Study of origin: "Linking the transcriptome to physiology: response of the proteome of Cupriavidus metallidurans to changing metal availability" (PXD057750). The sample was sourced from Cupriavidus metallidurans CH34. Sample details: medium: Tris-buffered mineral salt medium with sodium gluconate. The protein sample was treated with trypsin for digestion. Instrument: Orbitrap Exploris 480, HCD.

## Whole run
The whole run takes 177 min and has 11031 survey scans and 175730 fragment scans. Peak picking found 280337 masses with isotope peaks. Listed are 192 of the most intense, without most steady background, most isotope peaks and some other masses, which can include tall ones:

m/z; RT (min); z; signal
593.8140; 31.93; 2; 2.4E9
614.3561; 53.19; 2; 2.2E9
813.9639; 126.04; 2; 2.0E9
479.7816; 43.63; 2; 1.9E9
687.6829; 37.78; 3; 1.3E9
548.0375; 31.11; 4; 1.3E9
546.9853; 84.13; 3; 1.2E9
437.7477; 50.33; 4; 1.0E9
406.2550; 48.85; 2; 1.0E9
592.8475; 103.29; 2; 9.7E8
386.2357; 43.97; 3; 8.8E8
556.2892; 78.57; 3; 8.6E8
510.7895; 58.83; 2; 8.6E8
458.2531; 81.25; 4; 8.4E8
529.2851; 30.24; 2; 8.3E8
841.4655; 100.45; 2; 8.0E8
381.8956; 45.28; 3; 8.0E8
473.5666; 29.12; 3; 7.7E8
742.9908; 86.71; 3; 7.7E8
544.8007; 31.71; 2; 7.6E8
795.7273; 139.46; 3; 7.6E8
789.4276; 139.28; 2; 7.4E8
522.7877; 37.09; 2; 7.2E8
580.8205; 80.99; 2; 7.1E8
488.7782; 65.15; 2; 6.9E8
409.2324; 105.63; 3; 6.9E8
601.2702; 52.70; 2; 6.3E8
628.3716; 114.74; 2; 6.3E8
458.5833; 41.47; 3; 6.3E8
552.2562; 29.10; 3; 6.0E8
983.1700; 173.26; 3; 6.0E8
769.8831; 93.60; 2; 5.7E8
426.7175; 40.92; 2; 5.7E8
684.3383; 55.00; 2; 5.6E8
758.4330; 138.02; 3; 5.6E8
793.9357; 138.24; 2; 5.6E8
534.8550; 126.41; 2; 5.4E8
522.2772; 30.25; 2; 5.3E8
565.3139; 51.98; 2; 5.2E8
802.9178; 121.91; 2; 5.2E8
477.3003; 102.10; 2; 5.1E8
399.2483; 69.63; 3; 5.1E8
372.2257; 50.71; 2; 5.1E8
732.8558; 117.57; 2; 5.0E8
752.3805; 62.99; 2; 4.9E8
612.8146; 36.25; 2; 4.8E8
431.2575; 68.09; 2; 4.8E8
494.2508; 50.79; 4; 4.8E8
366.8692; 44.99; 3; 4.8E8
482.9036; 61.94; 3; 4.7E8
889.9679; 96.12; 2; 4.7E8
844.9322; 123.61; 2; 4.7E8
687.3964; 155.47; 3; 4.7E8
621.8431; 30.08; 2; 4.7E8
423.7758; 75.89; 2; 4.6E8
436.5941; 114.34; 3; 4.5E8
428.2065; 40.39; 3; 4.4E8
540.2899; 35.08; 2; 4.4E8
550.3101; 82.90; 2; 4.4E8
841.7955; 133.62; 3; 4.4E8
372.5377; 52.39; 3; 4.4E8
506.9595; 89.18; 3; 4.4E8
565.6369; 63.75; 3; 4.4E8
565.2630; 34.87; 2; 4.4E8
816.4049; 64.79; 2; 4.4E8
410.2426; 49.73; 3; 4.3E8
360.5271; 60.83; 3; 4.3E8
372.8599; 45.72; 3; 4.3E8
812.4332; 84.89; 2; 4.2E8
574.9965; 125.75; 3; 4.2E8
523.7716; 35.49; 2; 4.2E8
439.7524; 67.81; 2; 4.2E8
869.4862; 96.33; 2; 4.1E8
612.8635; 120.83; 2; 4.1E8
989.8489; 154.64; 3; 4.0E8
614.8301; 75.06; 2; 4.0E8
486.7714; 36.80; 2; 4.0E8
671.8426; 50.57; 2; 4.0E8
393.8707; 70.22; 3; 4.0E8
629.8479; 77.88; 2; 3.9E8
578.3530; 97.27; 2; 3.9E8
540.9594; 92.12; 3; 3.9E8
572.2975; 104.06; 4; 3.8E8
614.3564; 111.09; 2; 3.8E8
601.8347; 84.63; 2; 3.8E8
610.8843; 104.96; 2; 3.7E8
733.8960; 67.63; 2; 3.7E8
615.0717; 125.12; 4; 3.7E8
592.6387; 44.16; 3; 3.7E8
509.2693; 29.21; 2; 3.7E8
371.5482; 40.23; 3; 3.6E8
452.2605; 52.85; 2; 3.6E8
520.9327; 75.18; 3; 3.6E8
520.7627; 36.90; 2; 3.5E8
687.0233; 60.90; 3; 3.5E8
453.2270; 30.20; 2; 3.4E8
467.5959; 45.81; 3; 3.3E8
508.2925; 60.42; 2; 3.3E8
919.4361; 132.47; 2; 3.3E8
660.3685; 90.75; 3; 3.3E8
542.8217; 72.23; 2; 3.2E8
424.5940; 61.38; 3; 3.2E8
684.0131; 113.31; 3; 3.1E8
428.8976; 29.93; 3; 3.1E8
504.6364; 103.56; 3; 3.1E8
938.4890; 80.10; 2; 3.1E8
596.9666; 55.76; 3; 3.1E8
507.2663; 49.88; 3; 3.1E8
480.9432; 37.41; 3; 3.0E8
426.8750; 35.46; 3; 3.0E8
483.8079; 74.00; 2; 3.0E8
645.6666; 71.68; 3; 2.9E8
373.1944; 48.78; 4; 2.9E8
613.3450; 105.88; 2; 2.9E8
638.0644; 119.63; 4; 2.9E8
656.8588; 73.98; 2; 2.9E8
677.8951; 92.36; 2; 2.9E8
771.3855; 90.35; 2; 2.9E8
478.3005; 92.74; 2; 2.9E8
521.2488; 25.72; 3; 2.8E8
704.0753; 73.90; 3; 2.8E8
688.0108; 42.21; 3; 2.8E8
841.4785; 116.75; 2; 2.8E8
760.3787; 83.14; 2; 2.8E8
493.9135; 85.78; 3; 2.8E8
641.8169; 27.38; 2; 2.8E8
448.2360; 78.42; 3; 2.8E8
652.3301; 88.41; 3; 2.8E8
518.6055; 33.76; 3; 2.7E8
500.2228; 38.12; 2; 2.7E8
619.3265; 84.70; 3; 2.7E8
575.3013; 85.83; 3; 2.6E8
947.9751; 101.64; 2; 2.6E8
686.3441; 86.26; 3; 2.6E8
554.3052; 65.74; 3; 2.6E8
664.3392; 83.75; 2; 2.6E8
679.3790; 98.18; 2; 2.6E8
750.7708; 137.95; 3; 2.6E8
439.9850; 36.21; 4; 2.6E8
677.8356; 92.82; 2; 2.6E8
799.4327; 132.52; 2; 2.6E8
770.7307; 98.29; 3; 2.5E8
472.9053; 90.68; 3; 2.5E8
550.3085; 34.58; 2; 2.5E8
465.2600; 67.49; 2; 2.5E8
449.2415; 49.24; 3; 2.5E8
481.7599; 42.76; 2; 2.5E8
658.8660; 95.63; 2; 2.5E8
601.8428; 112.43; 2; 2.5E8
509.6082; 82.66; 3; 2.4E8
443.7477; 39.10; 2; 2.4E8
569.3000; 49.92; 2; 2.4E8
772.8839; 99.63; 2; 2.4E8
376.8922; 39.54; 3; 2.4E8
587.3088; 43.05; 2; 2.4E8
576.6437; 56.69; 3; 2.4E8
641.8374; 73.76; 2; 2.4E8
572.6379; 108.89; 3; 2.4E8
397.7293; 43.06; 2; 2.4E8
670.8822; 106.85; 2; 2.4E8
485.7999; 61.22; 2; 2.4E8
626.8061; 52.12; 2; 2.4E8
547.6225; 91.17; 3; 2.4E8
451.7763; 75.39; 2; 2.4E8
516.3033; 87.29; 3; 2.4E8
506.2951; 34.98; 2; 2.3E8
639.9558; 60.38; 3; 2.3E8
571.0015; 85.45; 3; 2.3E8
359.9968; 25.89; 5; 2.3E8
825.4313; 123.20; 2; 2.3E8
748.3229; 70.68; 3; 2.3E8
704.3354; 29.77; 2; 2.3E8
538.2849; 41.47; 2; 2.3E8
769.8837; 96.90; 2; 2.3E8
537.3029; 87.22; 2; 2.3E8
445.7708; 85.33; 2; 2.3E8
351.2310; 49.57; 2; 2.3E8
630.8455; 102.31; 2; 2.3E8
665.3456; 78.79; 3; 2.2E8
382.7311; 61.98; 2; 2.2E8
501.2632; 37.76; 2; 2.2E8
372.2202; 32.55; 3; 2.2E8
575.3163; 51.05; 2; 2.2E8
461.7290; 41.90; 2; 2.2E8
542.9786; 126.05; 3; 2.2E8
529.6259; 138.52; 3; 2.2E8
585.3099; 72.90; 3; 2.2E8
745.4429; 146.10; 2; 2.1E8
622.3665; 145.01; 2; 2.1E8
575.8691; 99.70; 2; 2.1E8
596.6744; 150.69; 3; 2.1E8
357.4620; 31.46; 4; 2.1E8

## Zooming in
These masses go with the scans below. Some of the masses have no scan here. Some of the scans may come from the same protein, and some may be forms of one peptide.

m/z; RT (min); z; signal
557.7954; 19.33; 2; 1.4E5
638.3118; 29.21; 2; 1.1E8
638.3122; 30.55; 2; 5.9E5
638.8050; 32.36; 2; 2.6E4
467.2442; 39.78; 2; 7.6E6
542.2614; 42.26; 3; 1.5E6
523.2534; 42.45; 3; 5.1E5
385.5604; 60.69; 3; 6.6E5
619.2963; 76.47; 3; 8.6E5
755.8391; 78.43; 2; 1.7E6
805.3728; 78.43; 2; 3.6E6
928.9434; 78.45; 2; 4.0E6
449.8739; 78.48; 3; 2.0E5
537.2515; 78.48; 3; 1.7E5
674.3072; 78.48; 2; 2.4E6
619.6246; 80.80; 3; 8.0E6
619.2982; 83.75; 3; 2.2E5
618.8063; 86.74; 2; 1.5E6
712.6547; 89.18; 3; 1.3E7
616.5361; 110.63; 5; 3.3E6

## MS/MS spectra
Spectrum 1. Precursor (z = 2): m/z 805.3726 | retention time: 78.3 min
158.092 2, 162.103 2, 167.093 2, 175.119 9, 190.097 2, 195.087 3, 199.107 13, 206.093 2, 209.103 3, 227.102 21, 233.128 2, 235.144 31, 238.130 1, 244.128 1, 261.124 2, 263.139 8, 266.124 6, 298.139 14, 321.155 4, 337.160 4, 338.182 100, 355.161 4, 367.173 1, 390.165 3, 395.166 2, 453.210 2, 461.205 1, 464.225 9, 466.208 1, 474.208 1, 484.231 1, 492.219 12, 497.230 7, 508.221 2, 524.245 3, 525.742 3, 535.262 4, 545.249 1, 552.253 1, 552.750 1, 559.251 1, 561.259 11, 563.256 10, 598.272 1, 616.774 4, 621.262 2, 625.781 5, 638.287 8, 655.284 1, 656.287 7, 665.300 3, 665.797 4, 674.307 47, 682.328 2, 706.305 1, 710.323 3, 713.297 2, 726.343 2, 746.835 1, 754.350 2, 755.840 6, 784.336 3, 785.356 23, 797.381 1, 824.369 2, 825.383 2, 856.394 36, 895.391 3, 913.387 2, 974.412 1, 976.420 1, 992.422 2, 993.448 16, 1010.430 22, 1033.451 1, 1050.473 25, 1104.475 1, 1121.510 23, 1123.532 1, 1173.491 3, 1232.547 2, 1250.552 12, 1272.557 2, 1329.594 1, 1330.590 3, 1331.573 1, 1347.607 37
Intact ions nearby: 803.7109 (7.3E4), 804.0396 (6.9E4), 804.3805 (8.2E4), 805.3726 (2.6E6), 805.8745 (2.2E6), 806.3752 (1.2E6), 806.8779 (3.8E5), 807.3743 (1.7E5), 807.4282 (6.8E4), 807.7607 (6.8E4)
Top candidate: VYPEAGHAFNADYR, firm, 99%
Protein: Carboxymethylenebutenolidase (Dienelactone hydrolase) (Rmet_2622, Q1LK27)
Labelled peaks: y2+ 338.18; y12++ 674.31; y12+ 1347.61; y7+ 856.39; a2+ 235.14; y9+ 1050.47; y10+ 1121.51; y6+ 785.36; int(PE) 227.10; y8+ 993.45; int(PEA) 298.14; int(PE-CO) 199.11; y11+ 1250.55; int(PEAGH) 492.22; y10++ 561.26; int(PEAGHA) 563.26; y1+ 175.12; y5+ 638.29; b2+ 263.14; y8++ 497.23; int(AGH) 266.12; y13++ 755.84; y11++ 625.78; int(PEAG) 355.16; y2-NH3+ 321.16; y12-NH3++ 665.80; y11-H2O++ 616.77; int(AGHA) 337.16; y12-H2O++ 665.30; y9++ 525.74; int(GH) 195.09; int(HA) 209.10; y4+ 524.25; int(YPE) 390.17; y12-NH3+ 1330.59; b8+ 825.38; y3+ 453.21; int(YP) 261.12; b12+ 1272.56; y1-NH3+ 158.09; y11-H2O+ 1232.55; y5-NH3+ 621.26; b7+ 754.35; int(YP-CO) 233.13; int(GH-CO) 167.09; int(EAGH) 395.17; y13-H2O++ 746.84; y9-NH3+ 1033.45; y10-NH3+ 1104.48; y10-NH3++ 552.75; y8-NH3+ 976.42; y12-H2O+ 1329.59; y10-H2O++ 552.25; int(YPEA) 461.21

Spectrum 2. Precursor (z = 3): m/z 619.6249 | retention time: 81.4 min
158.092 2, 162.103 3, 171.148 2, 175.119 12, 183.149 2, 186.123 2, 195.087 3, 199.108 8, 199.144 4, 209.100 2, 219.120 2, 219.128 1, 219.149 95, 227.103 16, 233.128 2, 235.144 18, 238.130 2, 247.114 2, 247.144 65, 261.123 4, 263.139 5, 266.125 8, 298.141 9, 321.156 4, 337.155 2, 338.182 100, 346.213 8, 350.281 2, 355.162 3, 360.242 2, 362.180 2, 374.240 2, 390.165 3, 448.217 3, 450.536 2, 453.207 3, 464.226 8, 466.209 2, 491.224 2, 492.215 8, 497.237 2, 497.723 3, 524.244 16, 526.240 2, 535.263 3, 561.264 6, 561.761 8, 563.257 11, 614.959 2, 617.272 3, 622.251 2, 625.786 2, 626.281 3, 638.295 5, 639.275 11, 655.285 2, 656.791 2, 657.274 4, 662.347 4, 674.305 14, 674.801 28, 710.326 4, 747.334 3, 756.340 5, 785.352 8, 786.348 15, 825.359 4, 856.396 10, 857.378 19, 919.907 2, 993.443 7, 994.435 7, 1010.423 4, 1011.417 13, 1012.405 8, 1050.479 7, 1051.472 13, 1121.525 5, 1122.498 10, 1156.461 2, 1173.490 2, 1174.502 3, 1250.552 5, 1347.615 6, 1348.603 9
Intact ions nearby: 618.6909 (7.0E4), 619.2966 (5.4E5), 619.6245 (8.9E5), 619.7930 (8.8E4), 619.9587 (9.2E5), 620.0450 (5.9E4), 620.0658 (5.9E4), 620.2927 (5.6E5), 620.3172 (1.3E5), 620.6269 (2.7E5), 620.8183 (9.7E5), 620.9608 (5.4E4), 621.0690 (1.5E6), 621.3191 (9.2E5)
Compared with scan 1, this peptide measures about 247.12 Da heavier. Shared peaks include that scan's y1+, y2+, y3+ and y4+.
Top candidate: FVVYPEAGHAFN[Deamidated]ADYR, firm, 99%
Protein: Carboxymethylenebutenolidase (Dienelactone hydrolase) (Rmet_2622, Q1LK27)
Labelled peaks: y2+ 338.18; a2+ 219.15; b2+ 247.14; y12++ 674.80; y7+ 857.38; int(VY-CO) 235.14; y4+ 524.24; int(PE) 227.10; y6+ 786.35; y9+ 1051.47; y1+ 175.12; int(PEAGHA) 563.26; y5+ 639.28; y10+ 1122.50; int(PEA) 298.14; y12+ 1348.60; b3+ 346.21; int(PE-CO) 199.11; int(AGH) 266.13; y10++ 561.76; y8+ 994.44; int(VY) 263.14; y13++ 756.34; y2-NH3+ 321.16; int(YP) 261.12; int(VV) 199.14; int(PEAG) 355.16; int(GH) 195.09; int(YPE) 390.17; y11-H2O++ 617.27; y8++ 497.72; y11++ 626.28; y13-H2O++ 747.33; y3+ 453.21; y1-NH3+ 158.09; int(YP-CO) 233.13; int(VV-CO) 171.15; y5-NH3+ 622.25; y9++ 526.24

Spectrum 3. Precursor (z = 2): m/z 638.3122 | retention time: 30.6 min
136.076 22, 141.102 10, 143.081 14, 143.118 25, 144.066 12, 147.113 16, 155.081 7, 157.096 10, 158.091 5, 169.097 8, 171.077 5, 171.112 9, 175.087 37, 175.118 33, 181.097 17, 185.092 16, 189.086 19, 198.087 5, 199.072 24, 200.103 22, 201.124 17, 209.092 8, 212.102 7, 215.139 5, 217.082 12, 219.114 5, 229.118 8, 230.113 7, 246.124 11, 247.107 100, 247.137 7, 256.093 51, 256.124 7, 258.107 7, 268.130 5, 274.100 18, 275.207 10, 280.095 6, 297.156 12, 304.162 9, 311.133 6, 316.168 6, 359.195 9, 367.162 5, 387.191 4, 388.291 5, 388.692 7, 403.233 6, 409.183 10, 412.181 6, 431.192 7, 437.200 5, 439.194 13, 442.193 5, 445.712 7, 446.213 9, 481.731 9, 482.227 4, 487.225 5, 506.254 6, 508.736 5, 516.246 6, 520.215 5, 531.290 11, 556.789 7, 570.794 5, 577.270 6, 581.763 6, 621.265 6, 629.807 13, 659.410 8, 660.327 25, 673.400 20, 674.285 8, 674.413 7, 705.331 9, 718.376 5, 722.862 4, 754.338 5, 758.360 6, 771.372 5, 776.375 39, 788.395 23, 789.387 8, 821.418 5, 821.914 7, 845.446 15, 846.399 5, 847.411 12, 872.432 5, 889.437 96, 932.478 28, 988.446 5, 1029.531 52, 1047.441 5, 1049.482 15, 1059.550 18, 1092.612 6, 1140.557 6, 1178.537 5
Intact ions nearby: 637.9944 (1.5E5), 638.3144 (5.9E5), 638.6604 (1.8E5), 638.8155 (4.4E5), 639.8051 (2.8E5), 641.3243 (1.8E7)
Top candidate: DTGITQEQVER, firm, 99%
Protein: Carboxymethylenebutenolidase (Dienelactone hydrolase) (Rmet_2622, Q1LK27)
Labelled peaks: y7+ 889.44; b3-H2O+ 256.09; y1+ 175.12; y5+ 660.33; b2-H2O+ 199.07; y6+ 788.40; a2+ 189.09; b3+ 274.10; y9+ 1059.55; precursor-NH3++ 629.81; b2+ 217.08; y4+ 531.29; a4+ 359.20; y2+ 304.16; y3+ 403.23; y6-NH3+ 771.37; y1-NH3+ 158.09; b4+ 387.19

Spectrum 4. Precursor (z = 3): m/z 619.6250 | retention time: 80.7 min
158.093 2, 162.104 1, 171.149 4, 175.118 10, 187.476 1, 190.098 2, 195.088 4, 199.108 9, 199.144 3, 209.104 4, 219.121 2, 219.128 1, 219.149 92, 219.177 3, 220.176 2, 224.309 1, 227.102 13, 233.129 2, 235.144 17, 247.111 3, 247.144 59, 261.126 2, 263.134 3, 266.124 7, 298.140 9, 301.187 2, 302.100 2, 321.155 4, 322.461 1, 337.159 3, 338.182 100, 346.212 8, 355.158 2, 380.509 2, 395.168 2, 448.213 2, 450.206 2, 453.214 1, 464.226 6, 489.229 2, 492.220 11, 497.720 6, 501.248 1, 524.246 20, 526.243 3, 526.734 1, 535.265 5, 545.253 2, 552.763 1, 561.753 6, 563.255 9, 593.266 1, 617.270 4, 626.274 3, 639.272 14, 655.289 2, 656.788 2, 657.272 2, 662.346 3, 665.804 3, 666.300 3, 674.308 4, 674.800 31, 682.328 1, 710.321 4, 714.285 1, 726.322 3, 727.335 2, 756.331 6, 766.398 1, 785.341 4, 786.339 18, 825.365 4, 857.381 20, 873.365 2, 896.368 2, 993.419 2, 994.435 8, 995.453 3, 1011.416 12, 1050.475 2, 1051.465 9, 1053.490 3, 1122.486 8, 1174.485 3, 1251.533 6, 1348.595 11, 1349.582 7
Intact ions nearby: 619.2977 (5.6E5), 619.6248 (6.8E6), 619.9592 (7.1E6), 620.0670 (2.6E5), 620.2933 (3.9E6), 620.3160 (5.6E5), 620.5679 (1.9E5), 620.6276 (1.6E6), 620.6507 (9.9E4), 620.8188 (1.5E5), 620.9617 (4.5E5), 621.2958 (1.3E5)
The same precursor as scan 2. Shared peaks include that scan's y9+, y9++, y10+, y10++, y11++, y12+, y12++ and y13++.
Top candidate: FVVYPEAGHAFN[Deamidated]ADYR, firm, 99%
Protein: Carboxymethylenebutenolidase (Dienelactone hydrolase) (Rmet_2622, Q1LK27)
Labelled peaks: y2+ 338.18; a2+ 219.15; b2+ 247.14; y12++ 674.80; y7+ 857.38; y4+ 524.25; y6+ 786.34; y5+ 639.27; int(PE) 227.10; int(PEAGH) 492.22; y12+ 1348.60; y1+ 175.12; y9+ 1051.47; int(PEAGHA) 563.26; int(PE-CO) 199.11; int(PEA) 298.14; b3+ 346.21; y8+ 994.44; y10+ 1122.49; int(AGH) 266.12; y13++ 756.33; y10++ 561.75; y8++ 497.72; y11+ 1251.53; y11-H2O++ 617.27; int(VV-CO) 171.15; int(HA) 209.10; y2-NH3+ 321.16; int(GH) 195.09; y12-H2O++ 13C 666.30; y9++ 526.24; y11++ 626.27; y12-H2O++ 665.80; int(VV) 199.14; int(AGHA) 337.16; int(N[Deamidated]AD) 302.10; int(YP-CO) 233.13; int(EAGH) 395.17; y1-NH3+ 158.09; int(YP) 261.13; y3+ 453.21

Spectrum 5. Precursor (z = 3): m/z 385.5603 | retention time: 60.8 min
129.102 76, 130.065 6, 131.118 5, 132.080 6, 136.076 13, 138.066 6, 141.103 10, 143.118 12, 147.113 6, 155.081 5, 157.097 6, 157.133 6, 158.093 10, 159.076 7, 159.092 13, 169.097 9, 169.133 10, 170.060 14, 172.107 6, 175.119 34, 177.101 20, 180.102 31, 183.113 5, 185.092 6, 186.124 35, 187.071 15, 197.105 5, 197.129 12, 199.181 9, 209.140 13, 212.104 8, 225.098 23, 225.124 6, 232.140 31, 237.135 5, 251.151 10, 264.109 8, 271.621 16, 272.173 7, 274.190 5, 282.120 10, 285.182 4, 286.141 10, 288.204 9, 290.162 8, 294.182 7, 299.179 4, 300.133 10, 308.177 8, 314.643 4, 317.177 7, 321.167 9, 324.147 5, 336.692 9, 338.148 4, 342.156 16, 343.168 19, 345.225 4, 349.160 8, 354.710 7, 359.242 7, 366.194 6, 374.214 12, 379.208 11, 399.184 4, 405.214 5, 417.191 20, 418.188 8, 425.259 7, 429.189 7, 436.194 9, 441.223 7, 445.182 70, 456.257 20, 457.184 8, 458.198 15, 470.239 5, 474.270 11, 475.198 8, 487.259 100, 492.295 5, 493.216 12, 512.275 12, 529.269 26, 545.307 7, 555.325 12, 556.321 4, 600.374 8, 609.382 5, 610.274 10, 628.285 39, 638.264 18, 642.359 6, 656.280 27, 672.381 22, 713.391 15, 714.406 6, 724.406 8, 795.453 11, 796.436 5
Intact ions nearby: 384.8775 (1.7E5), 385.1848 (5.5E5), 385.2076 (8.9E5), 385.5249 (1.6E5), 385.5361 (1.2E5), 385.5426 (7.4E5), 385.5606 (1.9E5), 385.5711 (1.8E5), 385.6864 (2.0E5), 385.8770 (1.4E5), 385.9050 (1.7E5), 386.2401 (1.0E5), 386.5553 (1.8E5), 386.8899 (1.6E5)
Top candidate: unknown

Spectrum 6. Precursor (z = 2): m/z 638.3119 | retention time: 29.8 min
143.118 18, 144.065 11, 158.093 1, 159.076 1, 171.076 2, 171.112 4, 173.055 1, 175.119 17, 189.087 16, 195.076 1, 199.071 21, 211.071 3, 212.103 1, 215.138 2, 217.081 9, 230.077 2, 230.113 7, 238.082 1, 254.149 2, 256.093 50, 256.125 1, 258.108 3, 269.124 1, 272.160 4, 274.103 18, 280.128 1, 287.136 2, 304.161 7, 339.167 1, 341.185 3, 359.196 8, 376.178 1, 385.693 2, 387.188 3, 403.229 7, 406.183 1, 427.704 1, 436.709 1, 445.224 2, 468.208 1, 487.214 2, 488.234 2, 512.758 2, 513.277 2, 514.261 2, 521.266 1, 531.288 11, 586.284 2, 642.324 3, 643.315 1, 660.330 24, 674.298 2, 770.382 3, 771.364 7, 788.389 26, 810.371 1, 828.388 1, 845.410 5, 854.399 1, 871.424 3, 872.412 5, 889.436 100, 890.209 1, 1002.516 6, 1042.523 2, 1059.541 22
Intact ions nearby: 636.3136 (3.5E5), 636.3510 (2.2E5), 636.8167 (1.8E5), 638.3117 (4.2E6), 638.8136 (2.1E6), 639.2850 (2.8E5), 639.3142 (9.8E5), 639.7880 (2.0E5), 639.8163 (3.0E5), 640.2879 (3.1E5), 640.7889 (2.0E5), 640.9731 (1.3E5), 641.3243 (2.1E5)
The same precursor as scan 3. Shared peaks include scan 3's y1+, y2+, y3+, y4+, y5+, y6+, y7+ and y9+.
Top candidate: DTGITQEQVER, firm, 99%
Protein: Carboxymethylenebutenolidase (Dienelactone hydrolase) (Rmet_2622, Q1LK27)
Labelled peaks: y7+ 889.44; b3-H2O+ 256.09; y6+ 788.39; y5+ 660.33; y9+ 1059.54; b2-H2O+ 199.07; b3+ 274.10; int(GI-CO) 143.12; y1+ 175.12; a2+ 189.09; y4+ 531.29; b2+ 217.08; y2+ 304.16; y3+ 403.23; y6-NH3+ 771.36; int(TQ) 230.11; y8+ 1002.52; y7-NH3+ 872.41; int(GI) 171.11; int(TGI) 272.16; y7-H2O+ 871.42; b4+ 387.19; y5-H2O+ 642.32; int(QE) 258.11; y6-H2O+ 770.38; b5+ 488.23; y4-NH3+ 514.26; int(TQEQ) 487.21; int(TGI-H2O) 254.15; int(IT) 215.14; y4-H2O+ 513.28; y7++ 445.22; y2-NH3+ 287.14; y6-H2O++ 385.69; y9-NH3+ 1042.52; y7-NH3++ 436.71; int(TQ-H2O) 212.10; y1-NH3+ 158.09; y9-H2O++ 521.27; int(TG) 159.08

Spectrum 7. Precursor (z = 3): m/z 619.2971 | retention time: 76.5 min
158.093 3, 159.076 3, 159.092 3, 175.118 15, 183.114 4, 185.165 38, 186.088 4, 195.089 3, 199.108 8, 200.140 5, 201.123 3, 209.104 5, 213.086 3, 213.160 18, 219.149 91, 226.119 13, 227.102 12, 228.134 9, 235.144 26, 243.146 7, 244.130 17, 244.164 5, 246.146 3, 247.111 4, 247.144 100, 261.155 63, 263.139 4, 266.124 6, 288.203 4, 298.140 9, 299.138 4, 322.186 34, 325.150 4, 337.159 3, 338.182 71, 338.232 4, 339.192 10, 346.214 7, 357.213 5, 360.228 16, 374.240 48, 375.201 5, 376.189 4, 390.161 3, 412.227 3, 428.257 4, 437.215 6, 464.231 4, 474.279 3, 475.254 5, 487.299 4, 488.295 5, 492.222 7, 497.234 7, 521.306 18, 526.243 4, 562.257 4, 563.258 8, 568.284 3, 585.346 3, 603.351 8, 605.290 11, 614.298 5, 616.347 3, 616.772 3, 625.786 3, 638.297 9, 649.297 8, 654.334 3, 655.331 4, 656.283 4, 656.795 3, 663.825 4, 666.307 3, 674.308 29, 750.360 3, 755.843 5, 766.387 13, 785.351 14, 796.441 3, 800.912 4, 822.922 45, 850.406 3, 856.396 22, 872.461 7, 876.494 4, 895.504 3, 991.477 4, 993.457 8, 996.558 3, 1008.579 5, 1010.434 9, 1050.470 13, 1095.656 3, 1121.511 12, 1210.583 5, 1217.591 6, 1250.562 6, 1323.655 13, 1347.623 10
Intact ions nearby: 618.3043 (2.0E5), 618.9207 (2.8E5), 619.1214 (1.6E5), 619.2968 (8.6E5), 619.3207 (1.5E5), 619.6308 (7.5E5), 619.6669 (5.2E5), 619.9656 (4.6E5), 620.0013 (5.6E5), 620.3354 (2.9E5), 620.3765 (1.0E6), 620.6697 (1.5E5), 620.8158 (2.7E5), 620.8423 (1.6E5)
Relative to scan 2, the neutral mass is about 0.98 Da lighter. Recurring here: scan 2's b2+, b3+, y1+ and y2+. Moved by the same mass, divided by the ion's charge: scan 2's y5+ to 638.30, y6+ to 785.35, y7+ to 856.40, y8+ to 993.46, y8++ to 497.23.
Top candidate: FVVYPEAGHAFNADYR, firm, 99%
Protein: Carboxymethylenebutenolidase (Dienelactone hydrolase) (Rmet_2622, Q1LK27)
Labelled peaks: b2+ 247.14; a2+ 219.15; y2+ 338.18; y12++ 674.31; y7+ 856.40; y1+ 175.12; y6+ 785.35; y9+ 1050.47; y10+ 1121.51; y12+ 1347.62; y5+ 638.30; int(PEA) 298.14; y8+ 993.46; int(PEAGHA) 563.26; y8++ 497.23; int(PEAGH) 492.22; b3+ 346.21; y11+ 1250.56; int(AGH) 266.12; y13++ 755.84; y1-NH3+ 158.09; y11++ 625.79; y11-H2O++ 616.77

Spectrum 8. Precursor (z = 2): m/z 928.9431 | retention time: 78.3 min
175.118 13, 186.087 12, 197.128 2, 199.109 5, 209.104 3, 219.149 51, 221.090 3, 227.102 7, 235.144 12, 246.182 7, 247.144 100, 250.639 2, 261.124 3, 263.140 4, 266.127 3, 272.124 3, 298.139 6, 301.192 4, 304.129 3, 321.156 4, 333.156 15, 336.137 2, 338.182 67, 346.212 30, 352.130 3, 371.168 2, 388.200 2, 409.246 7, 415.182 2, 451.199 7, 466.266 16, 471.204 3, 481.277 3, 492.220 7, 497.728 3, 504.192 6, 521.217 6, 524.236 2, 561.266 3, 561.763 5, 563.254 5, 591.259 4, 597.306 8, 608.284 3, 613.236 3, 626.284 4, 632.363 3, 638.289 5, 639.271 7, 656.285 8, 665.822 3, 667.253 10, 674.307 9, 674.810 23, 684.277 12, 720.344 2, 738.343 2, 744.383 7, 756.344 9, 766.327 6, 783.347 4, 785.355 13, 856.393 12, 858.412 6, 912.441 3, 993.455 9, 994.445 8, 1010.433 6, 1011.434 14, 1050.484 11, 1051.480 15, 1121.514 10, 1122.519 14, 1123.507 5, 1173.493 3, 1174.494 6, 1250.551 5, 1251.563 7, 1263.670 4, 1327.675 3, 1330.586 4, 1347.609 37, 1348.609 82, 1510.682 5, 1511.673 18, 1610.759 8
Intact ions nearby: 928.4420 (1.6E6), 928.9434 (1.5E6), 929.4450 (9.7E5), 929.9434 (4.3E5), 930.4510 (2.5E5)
Top candidate: FVVYPEAGHAFNADYR picked at isotope +1, firm, 99%
Protein: Carboxymethylenebutenolidase (Dienelactone hydrolase) (Rmet_2622, Q1LK27)
Labelled peaks: b2+ 247.14; y12+ 13C 1348.61; y2+ 338.18; a2+ 219.15; y12+ 1347.61; b3+ 346.21; y12++ 13C 674.81; y13+ 13C 1511.67; y9+ 13C 1051.48; int(AFN) 333.16; y10+ 13C 1122.52; y1+ 175.12; y6+ 785.36; int(VY-CO) 235.14; int(NA) 186.09; y7+ 856.39; y9+ 1050.48; y10+ 1121.51; y12++ 674.31; y8+ 993.46; int(PE) 227.10; y11+ 13C 1251.56; int(PEAGH) 492.22; int(PEA) 298.14; int(PEAGHA) 563.25; y10++ 13C 561.76; y11+ 1250.55; int(PE-CO) 199.11; y13+ 1510.68; y5+ 638.29; y12-NH3+ 1330.59; y2-NH3+ 321.16; int(VY) 263.14; int(AGH) 266.13; int(HA) 209.10; y10++ 561.27; int(YP) 261.12

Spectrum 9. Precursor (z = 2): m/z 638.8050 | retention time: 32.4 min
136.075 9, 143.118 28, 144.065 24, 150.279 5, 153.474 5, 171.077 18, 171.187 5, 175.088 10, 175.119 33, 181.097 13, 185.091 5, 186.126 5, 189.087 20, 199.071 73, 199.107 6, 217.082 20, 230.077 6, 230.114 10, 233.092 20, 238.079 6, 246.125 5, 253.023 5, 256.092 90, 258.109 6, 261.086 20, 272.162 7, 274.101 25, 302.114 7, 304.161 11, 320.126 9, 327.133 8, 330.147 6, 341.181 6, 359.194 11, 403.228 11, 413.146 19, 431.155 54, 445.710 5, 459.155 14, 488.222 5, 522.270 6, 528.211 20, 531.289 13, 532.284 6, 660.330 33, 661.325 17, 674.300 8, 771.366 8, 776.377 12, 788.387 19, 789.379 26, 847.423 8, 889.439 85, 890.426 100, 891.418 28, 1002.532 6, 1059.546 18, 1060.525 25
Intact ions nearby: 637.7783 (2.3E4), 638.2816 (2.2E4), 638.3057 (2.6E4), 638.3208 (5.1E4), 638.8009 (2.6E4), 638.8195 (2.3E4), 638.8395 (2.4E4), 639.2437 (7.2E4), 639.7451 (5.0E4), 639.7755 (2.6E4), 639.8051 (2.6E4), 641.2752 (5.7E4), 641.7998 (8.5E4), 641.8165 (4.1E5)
Against scan 3, the neutral mass is about 0.99 Da heavier. Recurring here: that scan's b2+, b3+, y1+, y2+, y3+, y4+ and y5+. Shifted by that mass: scan 3's y6+ to 789.38, y7+ to 890.43, y9+ to 1060.53.
Top candidate: DTGITQ[Deamidated]EQVER, good, 85%
Protein: Carboxymethylenebutenolidase (Dienelactone hydrolase) (Rmet_2622, Q1LK27)
Labelled peaks: y7+ 890.43; b3-H2O+ 256.09; b2-H2O+ 199.07; y1+ 175.12; y5+ 660.33; y6+ 789.38; b3+ 274.10; y9+ 1060.53; a2+ 189.09; b2+ 217.08; y4+ 531.29; y3+ 403.23; y2+ 304.16; int(EQ-CO) 230.11; y6-H2O+ 771.37; int(TGI) 272.16; int(EQ) 258.11; y7++ 445.71

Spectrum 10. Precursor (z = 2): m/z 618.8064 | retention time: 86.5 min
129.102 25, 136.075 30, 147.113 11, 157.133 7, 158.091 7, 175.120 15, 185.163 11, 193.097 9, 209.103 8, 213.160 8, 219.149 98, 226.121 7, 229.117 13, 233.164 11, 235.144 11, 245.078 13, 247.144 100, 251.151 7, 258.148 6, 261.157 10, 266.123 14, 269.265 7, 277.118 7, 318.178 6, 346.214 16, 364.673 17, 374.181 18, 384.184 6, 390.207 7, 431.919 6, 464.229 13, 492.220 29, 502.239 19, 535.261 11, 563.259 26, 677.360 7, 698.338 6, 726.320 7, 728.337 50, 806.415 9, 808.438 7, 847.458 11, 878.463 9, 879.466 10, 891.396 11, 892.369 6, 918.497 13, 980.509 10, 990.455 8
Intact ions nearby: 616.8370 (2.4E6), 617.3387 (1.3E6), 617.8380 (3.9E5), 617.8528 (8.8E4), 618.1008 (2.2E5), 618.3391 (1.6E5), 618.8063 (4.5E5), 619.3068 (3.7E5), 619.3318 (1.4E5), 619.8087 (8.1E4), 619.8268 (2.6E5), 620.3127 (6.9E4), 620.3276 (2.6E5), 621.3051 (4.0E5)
Against scan 7, this peptide measures about 619.27 Da lighter. Recurring here: that scan's b2+ and b3+. Shifted by that mass, divided by the ion's charge: scan 7's y8+ to 374.18 (y3+ here), y10+ to 502.24 (y5+ here), y12+ to 728.34 (y7+ here), y12++ to 364.67 (y7++ here).
Top candidate: FVVYPEAGHAF, firm, 99%
Protein: Carboxymethylenebutenolidase (Dienelactone hydrolase) (Rmet_2622, Q1LK27)
Labelled peaks: b2+ 247.14; a2+ 219.15; y7+ 728.34; immonium Y 136.08; int(PEAGH) 492.22; int(PEAGHA) 563.26; y5+ 502.24; y3+ 374.18; y7++ 364.67; b3+ 346.21; int(AGH) 266.12; y8+ 891.40; b7+ 806.42; int(HA) 209.10; y9+ 990.46

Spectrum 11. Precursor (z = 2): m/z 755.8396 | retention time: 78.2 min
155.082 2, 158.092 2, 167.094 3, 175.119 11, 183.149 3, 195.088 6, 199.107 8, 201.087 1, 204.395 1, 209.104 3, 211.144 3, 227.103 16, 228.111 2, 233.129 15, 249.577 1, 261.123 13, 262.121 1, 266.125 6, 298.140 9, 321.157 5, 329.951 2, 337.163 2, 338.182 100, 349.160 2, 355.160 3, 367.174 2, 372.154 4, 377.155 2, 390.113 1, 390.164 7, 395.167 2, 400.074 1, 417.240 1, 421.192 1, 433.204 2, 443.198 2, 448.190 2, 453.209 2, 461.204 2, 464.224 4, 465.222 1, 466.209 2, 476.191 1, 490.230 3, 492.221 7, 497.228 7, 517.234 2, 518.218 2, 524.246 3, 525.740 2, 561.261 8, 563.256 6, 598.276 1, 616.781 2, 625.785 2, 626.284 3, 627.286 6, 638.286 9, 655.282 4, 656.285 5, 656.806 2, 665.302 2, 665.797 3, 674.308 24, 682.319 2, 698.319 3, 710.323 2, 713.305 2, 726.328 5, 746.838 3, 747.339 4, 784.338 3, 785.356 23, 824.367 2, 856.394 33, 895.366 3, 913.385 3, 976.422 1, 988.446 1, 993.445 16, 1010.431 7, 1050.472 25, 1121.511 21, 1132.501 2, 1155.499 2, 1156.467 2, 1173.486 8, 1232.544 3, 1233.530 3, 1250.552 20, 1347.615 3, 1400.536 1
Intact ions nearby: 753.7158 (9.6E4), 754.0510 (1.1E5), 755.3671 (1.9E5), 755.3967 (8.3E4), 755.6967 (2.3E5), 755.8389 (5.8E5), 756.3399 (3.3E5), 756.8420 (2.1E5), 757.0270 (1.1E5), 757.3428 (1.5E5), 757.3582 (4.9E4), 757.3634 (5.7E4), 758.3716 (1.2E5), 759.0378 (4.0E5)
Compared with scan 1, the neutral mass is about 99.07 Da lighter. The two peak together, so the shorter may have broken off the longer in the ion source. Recurring here: that scan's y9+, y9++, y10+, y10++, y11+, y11++, y12+ and y12++. Shifted by that mass: that scan's b7+ to 655.28 (b6+ here), b8+ to 726.33 (b7+ here), b12+ to 1173.49 (b11+ here).
Top candidate: YPEAGHAFNADYR, firm, 99%
Protein: Carboxymethylenebutenolidase (Dienelactone hydrolase) (Rmet_2622, Q1LK27)
Labelled peaks: y2+ 338.18; y7+ 856.39; y9+ 1050.47; y12++ 674.31; y6+ 785.36; y10+ 1121.51; y11+ 1250.55; y8+ 993.45; int(PE) 227.10; a2+ 233.13; b2+ 261.12; y1+ 175.12; int(PEA) 298.14; y5+ 638.29; int(PE-CO) 199.11; y10++ 561.26; b11+ 1173.49; b3+ 390.16; int(PEAGH) 492.22; y8++ 497.23; int(PEAGHA) 563.26; int(GH) 195.09; int(AGH) 266.13; a6+ 627.29; b7+ 726.33; y2-NH3+ 321.16; b6+ 655.28; b3-H2O+ 372.15; precursor-H2O++ 13C 747.34; int(PEAG) 355.16; y4+ 524.25; y11-H2O+ 1232.54; y12+ 1347.62; precursor-H2O++ 746.84; int(HA) 209.10; y12-NH3++ 665.80; y11++ 13C 626.28; a5+ 490.23; int(GH-CO) 167.09; y11-NH3+ 1233.53; y11-H2O++ 616.78; y11++ 625.79; y3+ 453.21; int(AGHA) 337.16; y9++ 525.74; b4+ 461.20; a4+ 433.20; b11-NH3+ 1156.47; y1-NH3+ 158.09; y12-H2O++ 665.30; b11-H2O+ 1155.50; b5+ 518.22; int(EAGH) 395.17; b4-H2O+ 443.20; y9-NH3++ 517.23; y8-NH3+ 976.42; int(EA) 201.09

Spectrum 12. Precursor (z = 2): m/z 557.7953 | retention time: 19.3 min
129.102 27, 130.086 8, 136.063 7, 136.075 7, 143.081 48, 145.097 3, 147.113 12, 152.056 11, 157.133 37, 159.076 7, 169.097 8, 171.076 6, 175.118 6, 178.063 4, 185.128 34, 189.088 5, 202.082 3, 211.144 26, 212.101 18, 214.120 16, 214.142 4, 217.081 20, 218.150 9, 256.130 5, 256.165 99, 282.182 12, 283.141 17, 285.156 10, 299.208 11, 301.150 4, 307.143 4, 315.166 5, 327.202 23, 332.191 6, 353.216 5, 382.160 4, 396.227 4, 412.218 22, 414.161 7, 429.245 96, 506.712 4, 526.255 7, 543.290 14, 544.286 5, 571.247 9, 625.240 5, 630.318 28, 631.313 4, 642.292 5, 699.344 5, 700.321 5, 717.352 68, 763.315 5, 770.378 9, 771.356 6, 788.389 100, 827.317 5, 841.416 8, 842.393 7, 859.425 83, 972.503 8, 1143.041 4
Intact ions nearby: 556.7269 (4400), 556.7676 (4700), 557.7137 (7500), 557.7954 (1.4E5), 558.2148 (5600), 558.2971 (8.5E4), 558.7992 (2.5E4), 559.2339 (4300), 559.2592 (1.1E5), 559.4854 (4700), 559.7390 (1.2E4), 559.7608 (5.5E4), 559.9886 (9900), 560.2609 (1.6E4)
Top candidate: AALAASSNPNAK, firm, 99%
Protein: Carboxymethylenebutenolidase (Dienelactone hydrolase) (Rmet_2622, Q1LK27)
Labelled peaks: y8+ 788.39; b3+ 256.17; y4+ 429.25; y9+ 859.43; y7+ 717.35; b2+ 143.08; int(AL-CO) 157.13; int(AL) 185.13; y6+ 630.32; y1-H2O+ 129.10; b4+ 327.20; y4-NH3+ 412.22; int(NP) 212.10; int(PNA) 283.14; y5+ 543.29; y1+ 147.11; a4+ 299.21; y8-H2O+ 770.38; y2+ 218.15; y9-H2O+ 841.42; y10+ 972.50; y1-NH3+ 130.09; y5-NH3+ 526.26; int(AS) 159.08; y9-NH3+ 842.39; y8-NH3+ 771.36; y3+ 332.19; y3-NH3+ 315.17; y7-H2O+ 699.34; y7-NH3+ 700.32; int(SN) 202.08

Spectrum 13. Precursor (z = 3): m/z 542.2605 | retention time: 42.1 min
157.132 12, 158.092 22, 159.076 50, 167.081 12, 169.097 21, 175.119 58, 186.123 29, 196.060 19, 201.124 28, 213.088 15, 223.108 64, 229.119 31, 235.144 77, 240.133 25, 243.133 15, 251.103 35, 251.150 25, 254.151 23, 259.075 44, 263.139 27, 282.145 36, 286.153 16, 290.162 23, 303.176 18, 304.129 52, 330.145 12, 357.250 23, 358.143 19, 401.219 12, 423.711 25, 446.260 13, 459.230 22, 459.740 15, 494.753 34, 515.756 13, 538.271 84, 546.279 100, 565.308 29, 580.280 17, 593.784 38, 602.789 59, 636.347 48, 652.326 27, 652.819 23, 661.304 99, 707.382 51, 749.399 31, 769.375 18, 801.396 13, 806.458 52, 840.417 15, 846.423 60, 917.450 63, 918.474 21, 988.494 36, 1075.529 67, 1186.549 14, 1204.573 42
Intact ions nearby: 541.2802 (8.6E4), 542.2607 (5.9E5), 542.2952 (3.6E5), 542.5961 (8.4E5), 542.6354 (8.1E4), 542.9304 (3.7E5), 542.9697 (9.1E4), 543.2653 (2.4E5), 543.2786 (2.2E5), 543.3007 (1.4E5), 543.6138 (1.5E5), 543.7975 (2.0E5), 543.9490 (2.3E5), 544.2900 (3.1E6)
Top candidate: ASYVESAAK[Carbamidomethyl]DGWQR, good, 90%
Protein: Carboxymethylenebutenolidase (Dienelactone hydrolase) (Rmet_2622, Q1LK27)
Labelled peaks: y4+ 546.28; y5+ 661.30; y9++ 538.27; int(YV-CO) 235.14; y9+ 1075.53; int(SY-CO) 223.11; y7+ 917.45; y6+ 846.42; y10++ 602.79; y1+ 175.12; b3-H2O+ 304.13; b2+ 159.08; y10+ 1204.57; y10-H2O++ 593.78; y8+ 988.49; int(SY) 251.10; y8++ 494.75; int(VE) 229.12; int(VE-CO) 201.12; y11++ 652.33; int(YV) 263.14; y6++ 423.71; y7++ 459.23; y1-NH3+ 158.09; y2+ 303.18; y2-NH3+ 286.15; y10-H2O+ 1186.55

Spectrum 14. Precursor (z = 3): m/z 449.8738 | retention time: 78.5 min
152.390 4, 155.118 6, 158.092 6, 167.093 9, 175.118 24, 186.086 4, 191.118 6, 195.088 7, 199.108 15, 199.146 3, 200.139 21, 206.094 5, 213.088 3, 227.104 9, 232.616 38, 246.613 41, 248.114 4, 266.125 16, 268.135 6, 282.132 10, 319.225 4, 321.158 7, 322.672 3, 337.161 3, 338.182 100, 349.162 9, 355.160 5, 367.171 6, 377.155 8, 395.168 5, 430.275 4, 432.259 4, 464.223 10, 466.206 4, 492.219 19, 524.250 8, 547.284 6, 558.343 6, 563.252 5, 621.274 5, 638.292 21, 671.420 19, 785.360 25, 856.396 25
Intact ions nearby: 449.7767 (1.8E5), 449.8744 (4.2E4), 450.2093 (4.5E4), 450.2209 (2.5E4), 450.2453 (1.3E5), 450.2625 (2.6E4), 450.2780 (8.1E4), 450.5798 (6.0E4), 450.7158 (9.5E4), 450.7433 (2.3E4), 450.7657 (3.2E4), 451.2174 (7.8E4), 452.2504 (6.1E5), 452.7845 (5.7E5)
Compared with scan 11, the neutral mass is about 163.07 Da lighter. The peaks in common include scan 11's y1+, y2+, y4+, y5+, y6+ and y7+. Shifted by that mass: scan 11's b3+ to 227.10 (b2+ here), b5+ to 355.16 (b4+ here), b6+ to 492.22 (b5+ here), b7+ to 563.25 (b6+ here).
Top candidate: PEAGHAFNADYR, firm, 99%
Protein: Carboxymethylenebutenolidase (Dienelactone hydrolase) (Rmet_2622, Q1LK27)
Labelled peaks: y2+ 338.18; b5++ 246.61; y7+ 856.40; y6+ 785.36; y1+ 175.12; y5+ 638.29; b5+ 492.22; int(AGH) 266.13; a2+ 199.11; b6++ 282.13; a5+ 464.22; int(GH-CO) 167.09; b2+ 227.10; y4+ 524.25; y2-NH3+ 321.16; int(GH) 195.09; y1-NH3+ 158.09; b4+ 355.16; b6+ 563.25; int(EAGH) 395.17; y5-NH3+ 621.27; int(NA) 186.09; int(AGHA) 337.16

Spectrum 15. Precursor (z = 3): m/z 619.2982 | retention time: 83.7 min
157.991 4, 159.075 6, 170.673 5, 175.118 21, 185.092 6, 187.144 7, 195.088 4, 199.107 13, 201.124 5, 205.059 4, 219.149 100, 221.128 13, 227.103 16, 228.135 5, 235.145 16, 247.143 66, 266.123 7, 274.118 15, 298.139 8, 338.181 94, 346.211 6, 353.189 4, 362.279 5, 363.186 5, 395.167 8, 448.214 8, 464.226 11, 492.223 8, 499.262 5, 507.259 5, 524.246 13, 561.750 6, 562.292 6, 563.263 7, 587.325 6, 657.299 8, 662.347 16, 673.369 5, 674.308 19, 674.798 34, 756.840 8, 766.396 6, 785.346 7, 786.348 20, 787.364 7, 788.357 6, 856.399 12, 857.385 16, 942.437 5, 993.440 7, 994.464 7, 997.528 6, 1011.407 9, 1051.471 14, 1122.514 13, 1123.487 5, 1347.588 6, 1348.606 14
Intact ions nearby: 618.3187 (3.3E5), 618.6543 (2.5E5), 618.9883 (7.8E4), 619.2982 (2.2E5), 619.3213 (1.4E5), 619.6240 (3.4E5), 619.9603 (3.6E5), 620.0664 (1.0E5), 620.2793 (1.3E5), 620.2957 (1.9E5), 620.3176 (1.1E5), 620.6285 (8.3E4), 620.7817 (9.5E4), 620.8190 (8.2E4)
Same precursor as scan 7, but 7 min later. The peaks in common include scan 7's b2+, b3+, y1+, y2+, y6+, y7+, y8+ and y12++.
Top candidate: FVVYPEAGHAFNADYR, firm, 99%
Protein: Carboxymethylenebutenolidase (Dienelactone hydrolase) (Rmet_2622, Q1LK27)
Labelled peaks: a2+ 219.15; y2+ 338.18; b2+ 247.14; y1+ 175.12; y12++ 674.31; int(PE) 227.10; int(PE-CO) 199.11; y4+ 524.25; y7+ 856.40; int(PEA) 298.14; int(EAGH) 395.17; int(AGH) 266.12; y6+ 785.35; y8+ 993.44; y12+ 1347.59; b3+ 346.21; int(GH) 195.09

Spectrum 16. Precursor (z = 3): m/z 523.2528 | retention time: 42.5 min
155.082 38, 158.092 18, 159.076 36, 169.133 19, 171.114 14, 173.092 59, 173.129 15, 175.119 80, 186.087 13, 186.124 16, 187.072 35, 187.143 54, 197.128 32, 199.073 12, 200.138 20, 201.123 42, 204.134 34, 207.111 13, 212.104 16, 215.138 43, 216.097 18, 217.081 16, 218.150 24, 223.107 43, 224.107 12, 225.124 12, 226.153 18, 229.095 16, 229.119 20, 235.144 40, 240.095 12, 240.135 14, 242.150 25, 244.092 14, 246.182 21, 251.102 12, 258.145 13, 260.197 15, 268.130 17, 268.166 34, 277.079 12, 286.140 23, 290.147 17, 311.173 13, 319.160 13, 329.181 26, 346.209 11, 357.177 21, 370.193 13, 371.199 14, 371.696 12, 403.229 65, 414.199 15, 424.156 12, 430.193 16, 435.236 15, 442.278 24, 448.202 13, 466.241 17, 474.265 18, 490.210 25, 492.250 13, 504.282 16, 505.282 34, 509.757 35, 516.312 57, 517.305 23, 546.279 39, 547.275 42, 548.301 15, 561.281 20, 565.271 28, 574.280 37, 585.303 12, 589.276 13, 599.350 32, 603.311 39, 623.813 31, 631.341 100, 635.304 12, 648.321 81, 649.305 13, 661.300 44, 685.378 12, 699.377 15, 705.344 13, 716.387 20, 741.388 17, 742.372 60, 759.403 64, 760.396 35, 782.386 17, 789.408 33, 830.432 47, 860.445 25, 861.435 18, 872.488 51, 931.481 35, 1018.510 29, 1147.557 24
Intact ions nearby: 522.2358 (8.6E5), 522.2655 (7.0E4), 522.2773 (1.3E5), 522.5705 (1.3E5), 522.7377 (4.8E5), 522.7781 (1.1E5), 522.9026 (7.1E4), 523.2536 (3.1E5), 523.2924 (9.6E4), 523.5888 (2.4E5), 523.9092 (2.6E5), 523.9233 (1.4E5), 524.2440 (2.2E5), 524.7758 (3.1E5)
Against scan 13, the neutral mass is about 57.02 Da lighter. Shared peaks include scan 13's b2+, y1+, y4+ and y5+. Shifted by that mass, divided by the ion's charge: scan 13's y6+ to 789.41, y7+ to 860.45, y8+ to 931.48, y8++ to 466.24, y9+ to 1018.51.
Top candidate: ASYVESAAKDGWQR, firm, 99%
Protein: Carboxymethylenebutenolidase (Dienelactone hydrolase) (Rmet_2622, Q1LK27)
Labelled peaks: y1+ 175.12; y5+ 661.30; y4+ 546.28; y10++ 574.28; b2+ 159.08; y9++ 509.76; y8+ 931.48; y6+ 789.41; y11++ 623.81; y9+ 1018.51; y10-H2O++ 565.27; y7+ 860.45; y10+ 1147.56; y1-NH3+ 158.09; y8++ 466.24; y12++ 705.34
Further peaks fit a co-eluting peptide: EGVITVEDGK (2+), giving b2+ 187.07; y2+ 204.13; b3+ 286.14; y3+ 319.16; y4+ 448.20; y5+ 547.28; y6+ 648.32

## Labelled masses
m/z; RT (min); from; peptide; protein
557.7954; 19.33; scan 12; AALAASSNPNAK; Carboxymethylenebutenolidase (Dienelactone hydrolase) (Q1LK27)
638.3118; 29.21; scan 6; DTGITQEQVER; Carboxymethylenebutenolidase (Dienelactone hydrolase) (Q1LK27)
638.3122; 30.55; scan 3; DTGITQEQVER; Carboxymethylenebutenolidase (Dienelactone hydrolase) (Q1LK27)
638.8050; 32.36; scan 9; DTGITQ[Deamidated]EQVER; Carboxymethylenebutenolidase (Dienelactone hydrolase) (Q1LK27)
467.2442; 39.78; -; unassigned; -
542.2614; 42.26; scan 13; ASYVESAAK[Carbamidomethyl]DGWQR; Carboxymethylenebutenolidase (Dienelactone hydrolase) (Q1LK27)
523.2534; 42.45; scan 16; ASYVESAAKDGWQR; Carboxymethylenebutenolidase (Dienelactone hydrolase) (Q1LK27)
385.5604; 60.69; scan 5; unassigned; -
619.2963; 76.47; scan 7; FVVYPEAGHAFNADYR; Carboxymethylenebutenolidase (Dienelactone hydrolase) (Q1LK27)
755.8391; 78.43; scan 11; YPEAGHAFNADYR; Carboxymethylenebutenolidase (Dienelactone hydrolase) (Q1LK27)
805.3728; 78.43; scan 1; VYPEAGHAFNADYR; Carboxymethylenebutenolidase (Dienelactone hydrolase) (Q1LK27)
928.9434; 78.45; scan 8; FVVYPEAGHAFNADYR picked at isotope +1; Carboxymethylenebutenolidase (Dienelactone hydrolase) (Q1LK27)
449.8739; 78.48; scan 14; PEAGHAFNADYR; Carboxymethylenebutenolidase (Dienelactone hydrolase) (Q1LK27)
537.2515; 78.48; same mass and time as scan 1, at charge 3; VYPEAGHAFNADYR; Carboxymethylenebutenolidase (Dienelactone hydrolase) (Q1LK27)
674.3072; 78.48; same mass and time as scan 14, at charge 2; PEAGHAFNADYR; Carboxymethylenebutenolidase (Dienelactone hydrolase) (Q1LK27)
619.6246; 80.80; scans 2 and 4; FVVYPEAGHAFN[Deamidated]ADYR; Carboxymethylenebutenolidase (Dienelactone hydrolase) (Q1LK27)
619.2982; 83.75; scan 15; FVVYPEAGHAFNADYR; Carboxymethylenebutenolidase (Dienelactone hydrolase) (Q1LK27)
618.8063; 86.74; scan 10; FVVYPEAGHAF; Carboxymethylenebutenolidase (Dienelactone hydrolase) (Q1LK27)
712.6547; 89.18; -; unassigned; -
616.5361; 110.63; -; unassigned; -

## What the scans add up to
- Scans 1, 2, 3, 4, 6, 7, 8, 9, 10, 11, 12, 13, 14, 15 and 16: 8 peptides of Carboxymethylenebutenolidase (Dienelactone hydrolase) (Rmet_2622, Q1LK27). These scans cover residues 223-233, 236-247 and 251-280 of its 291 residues.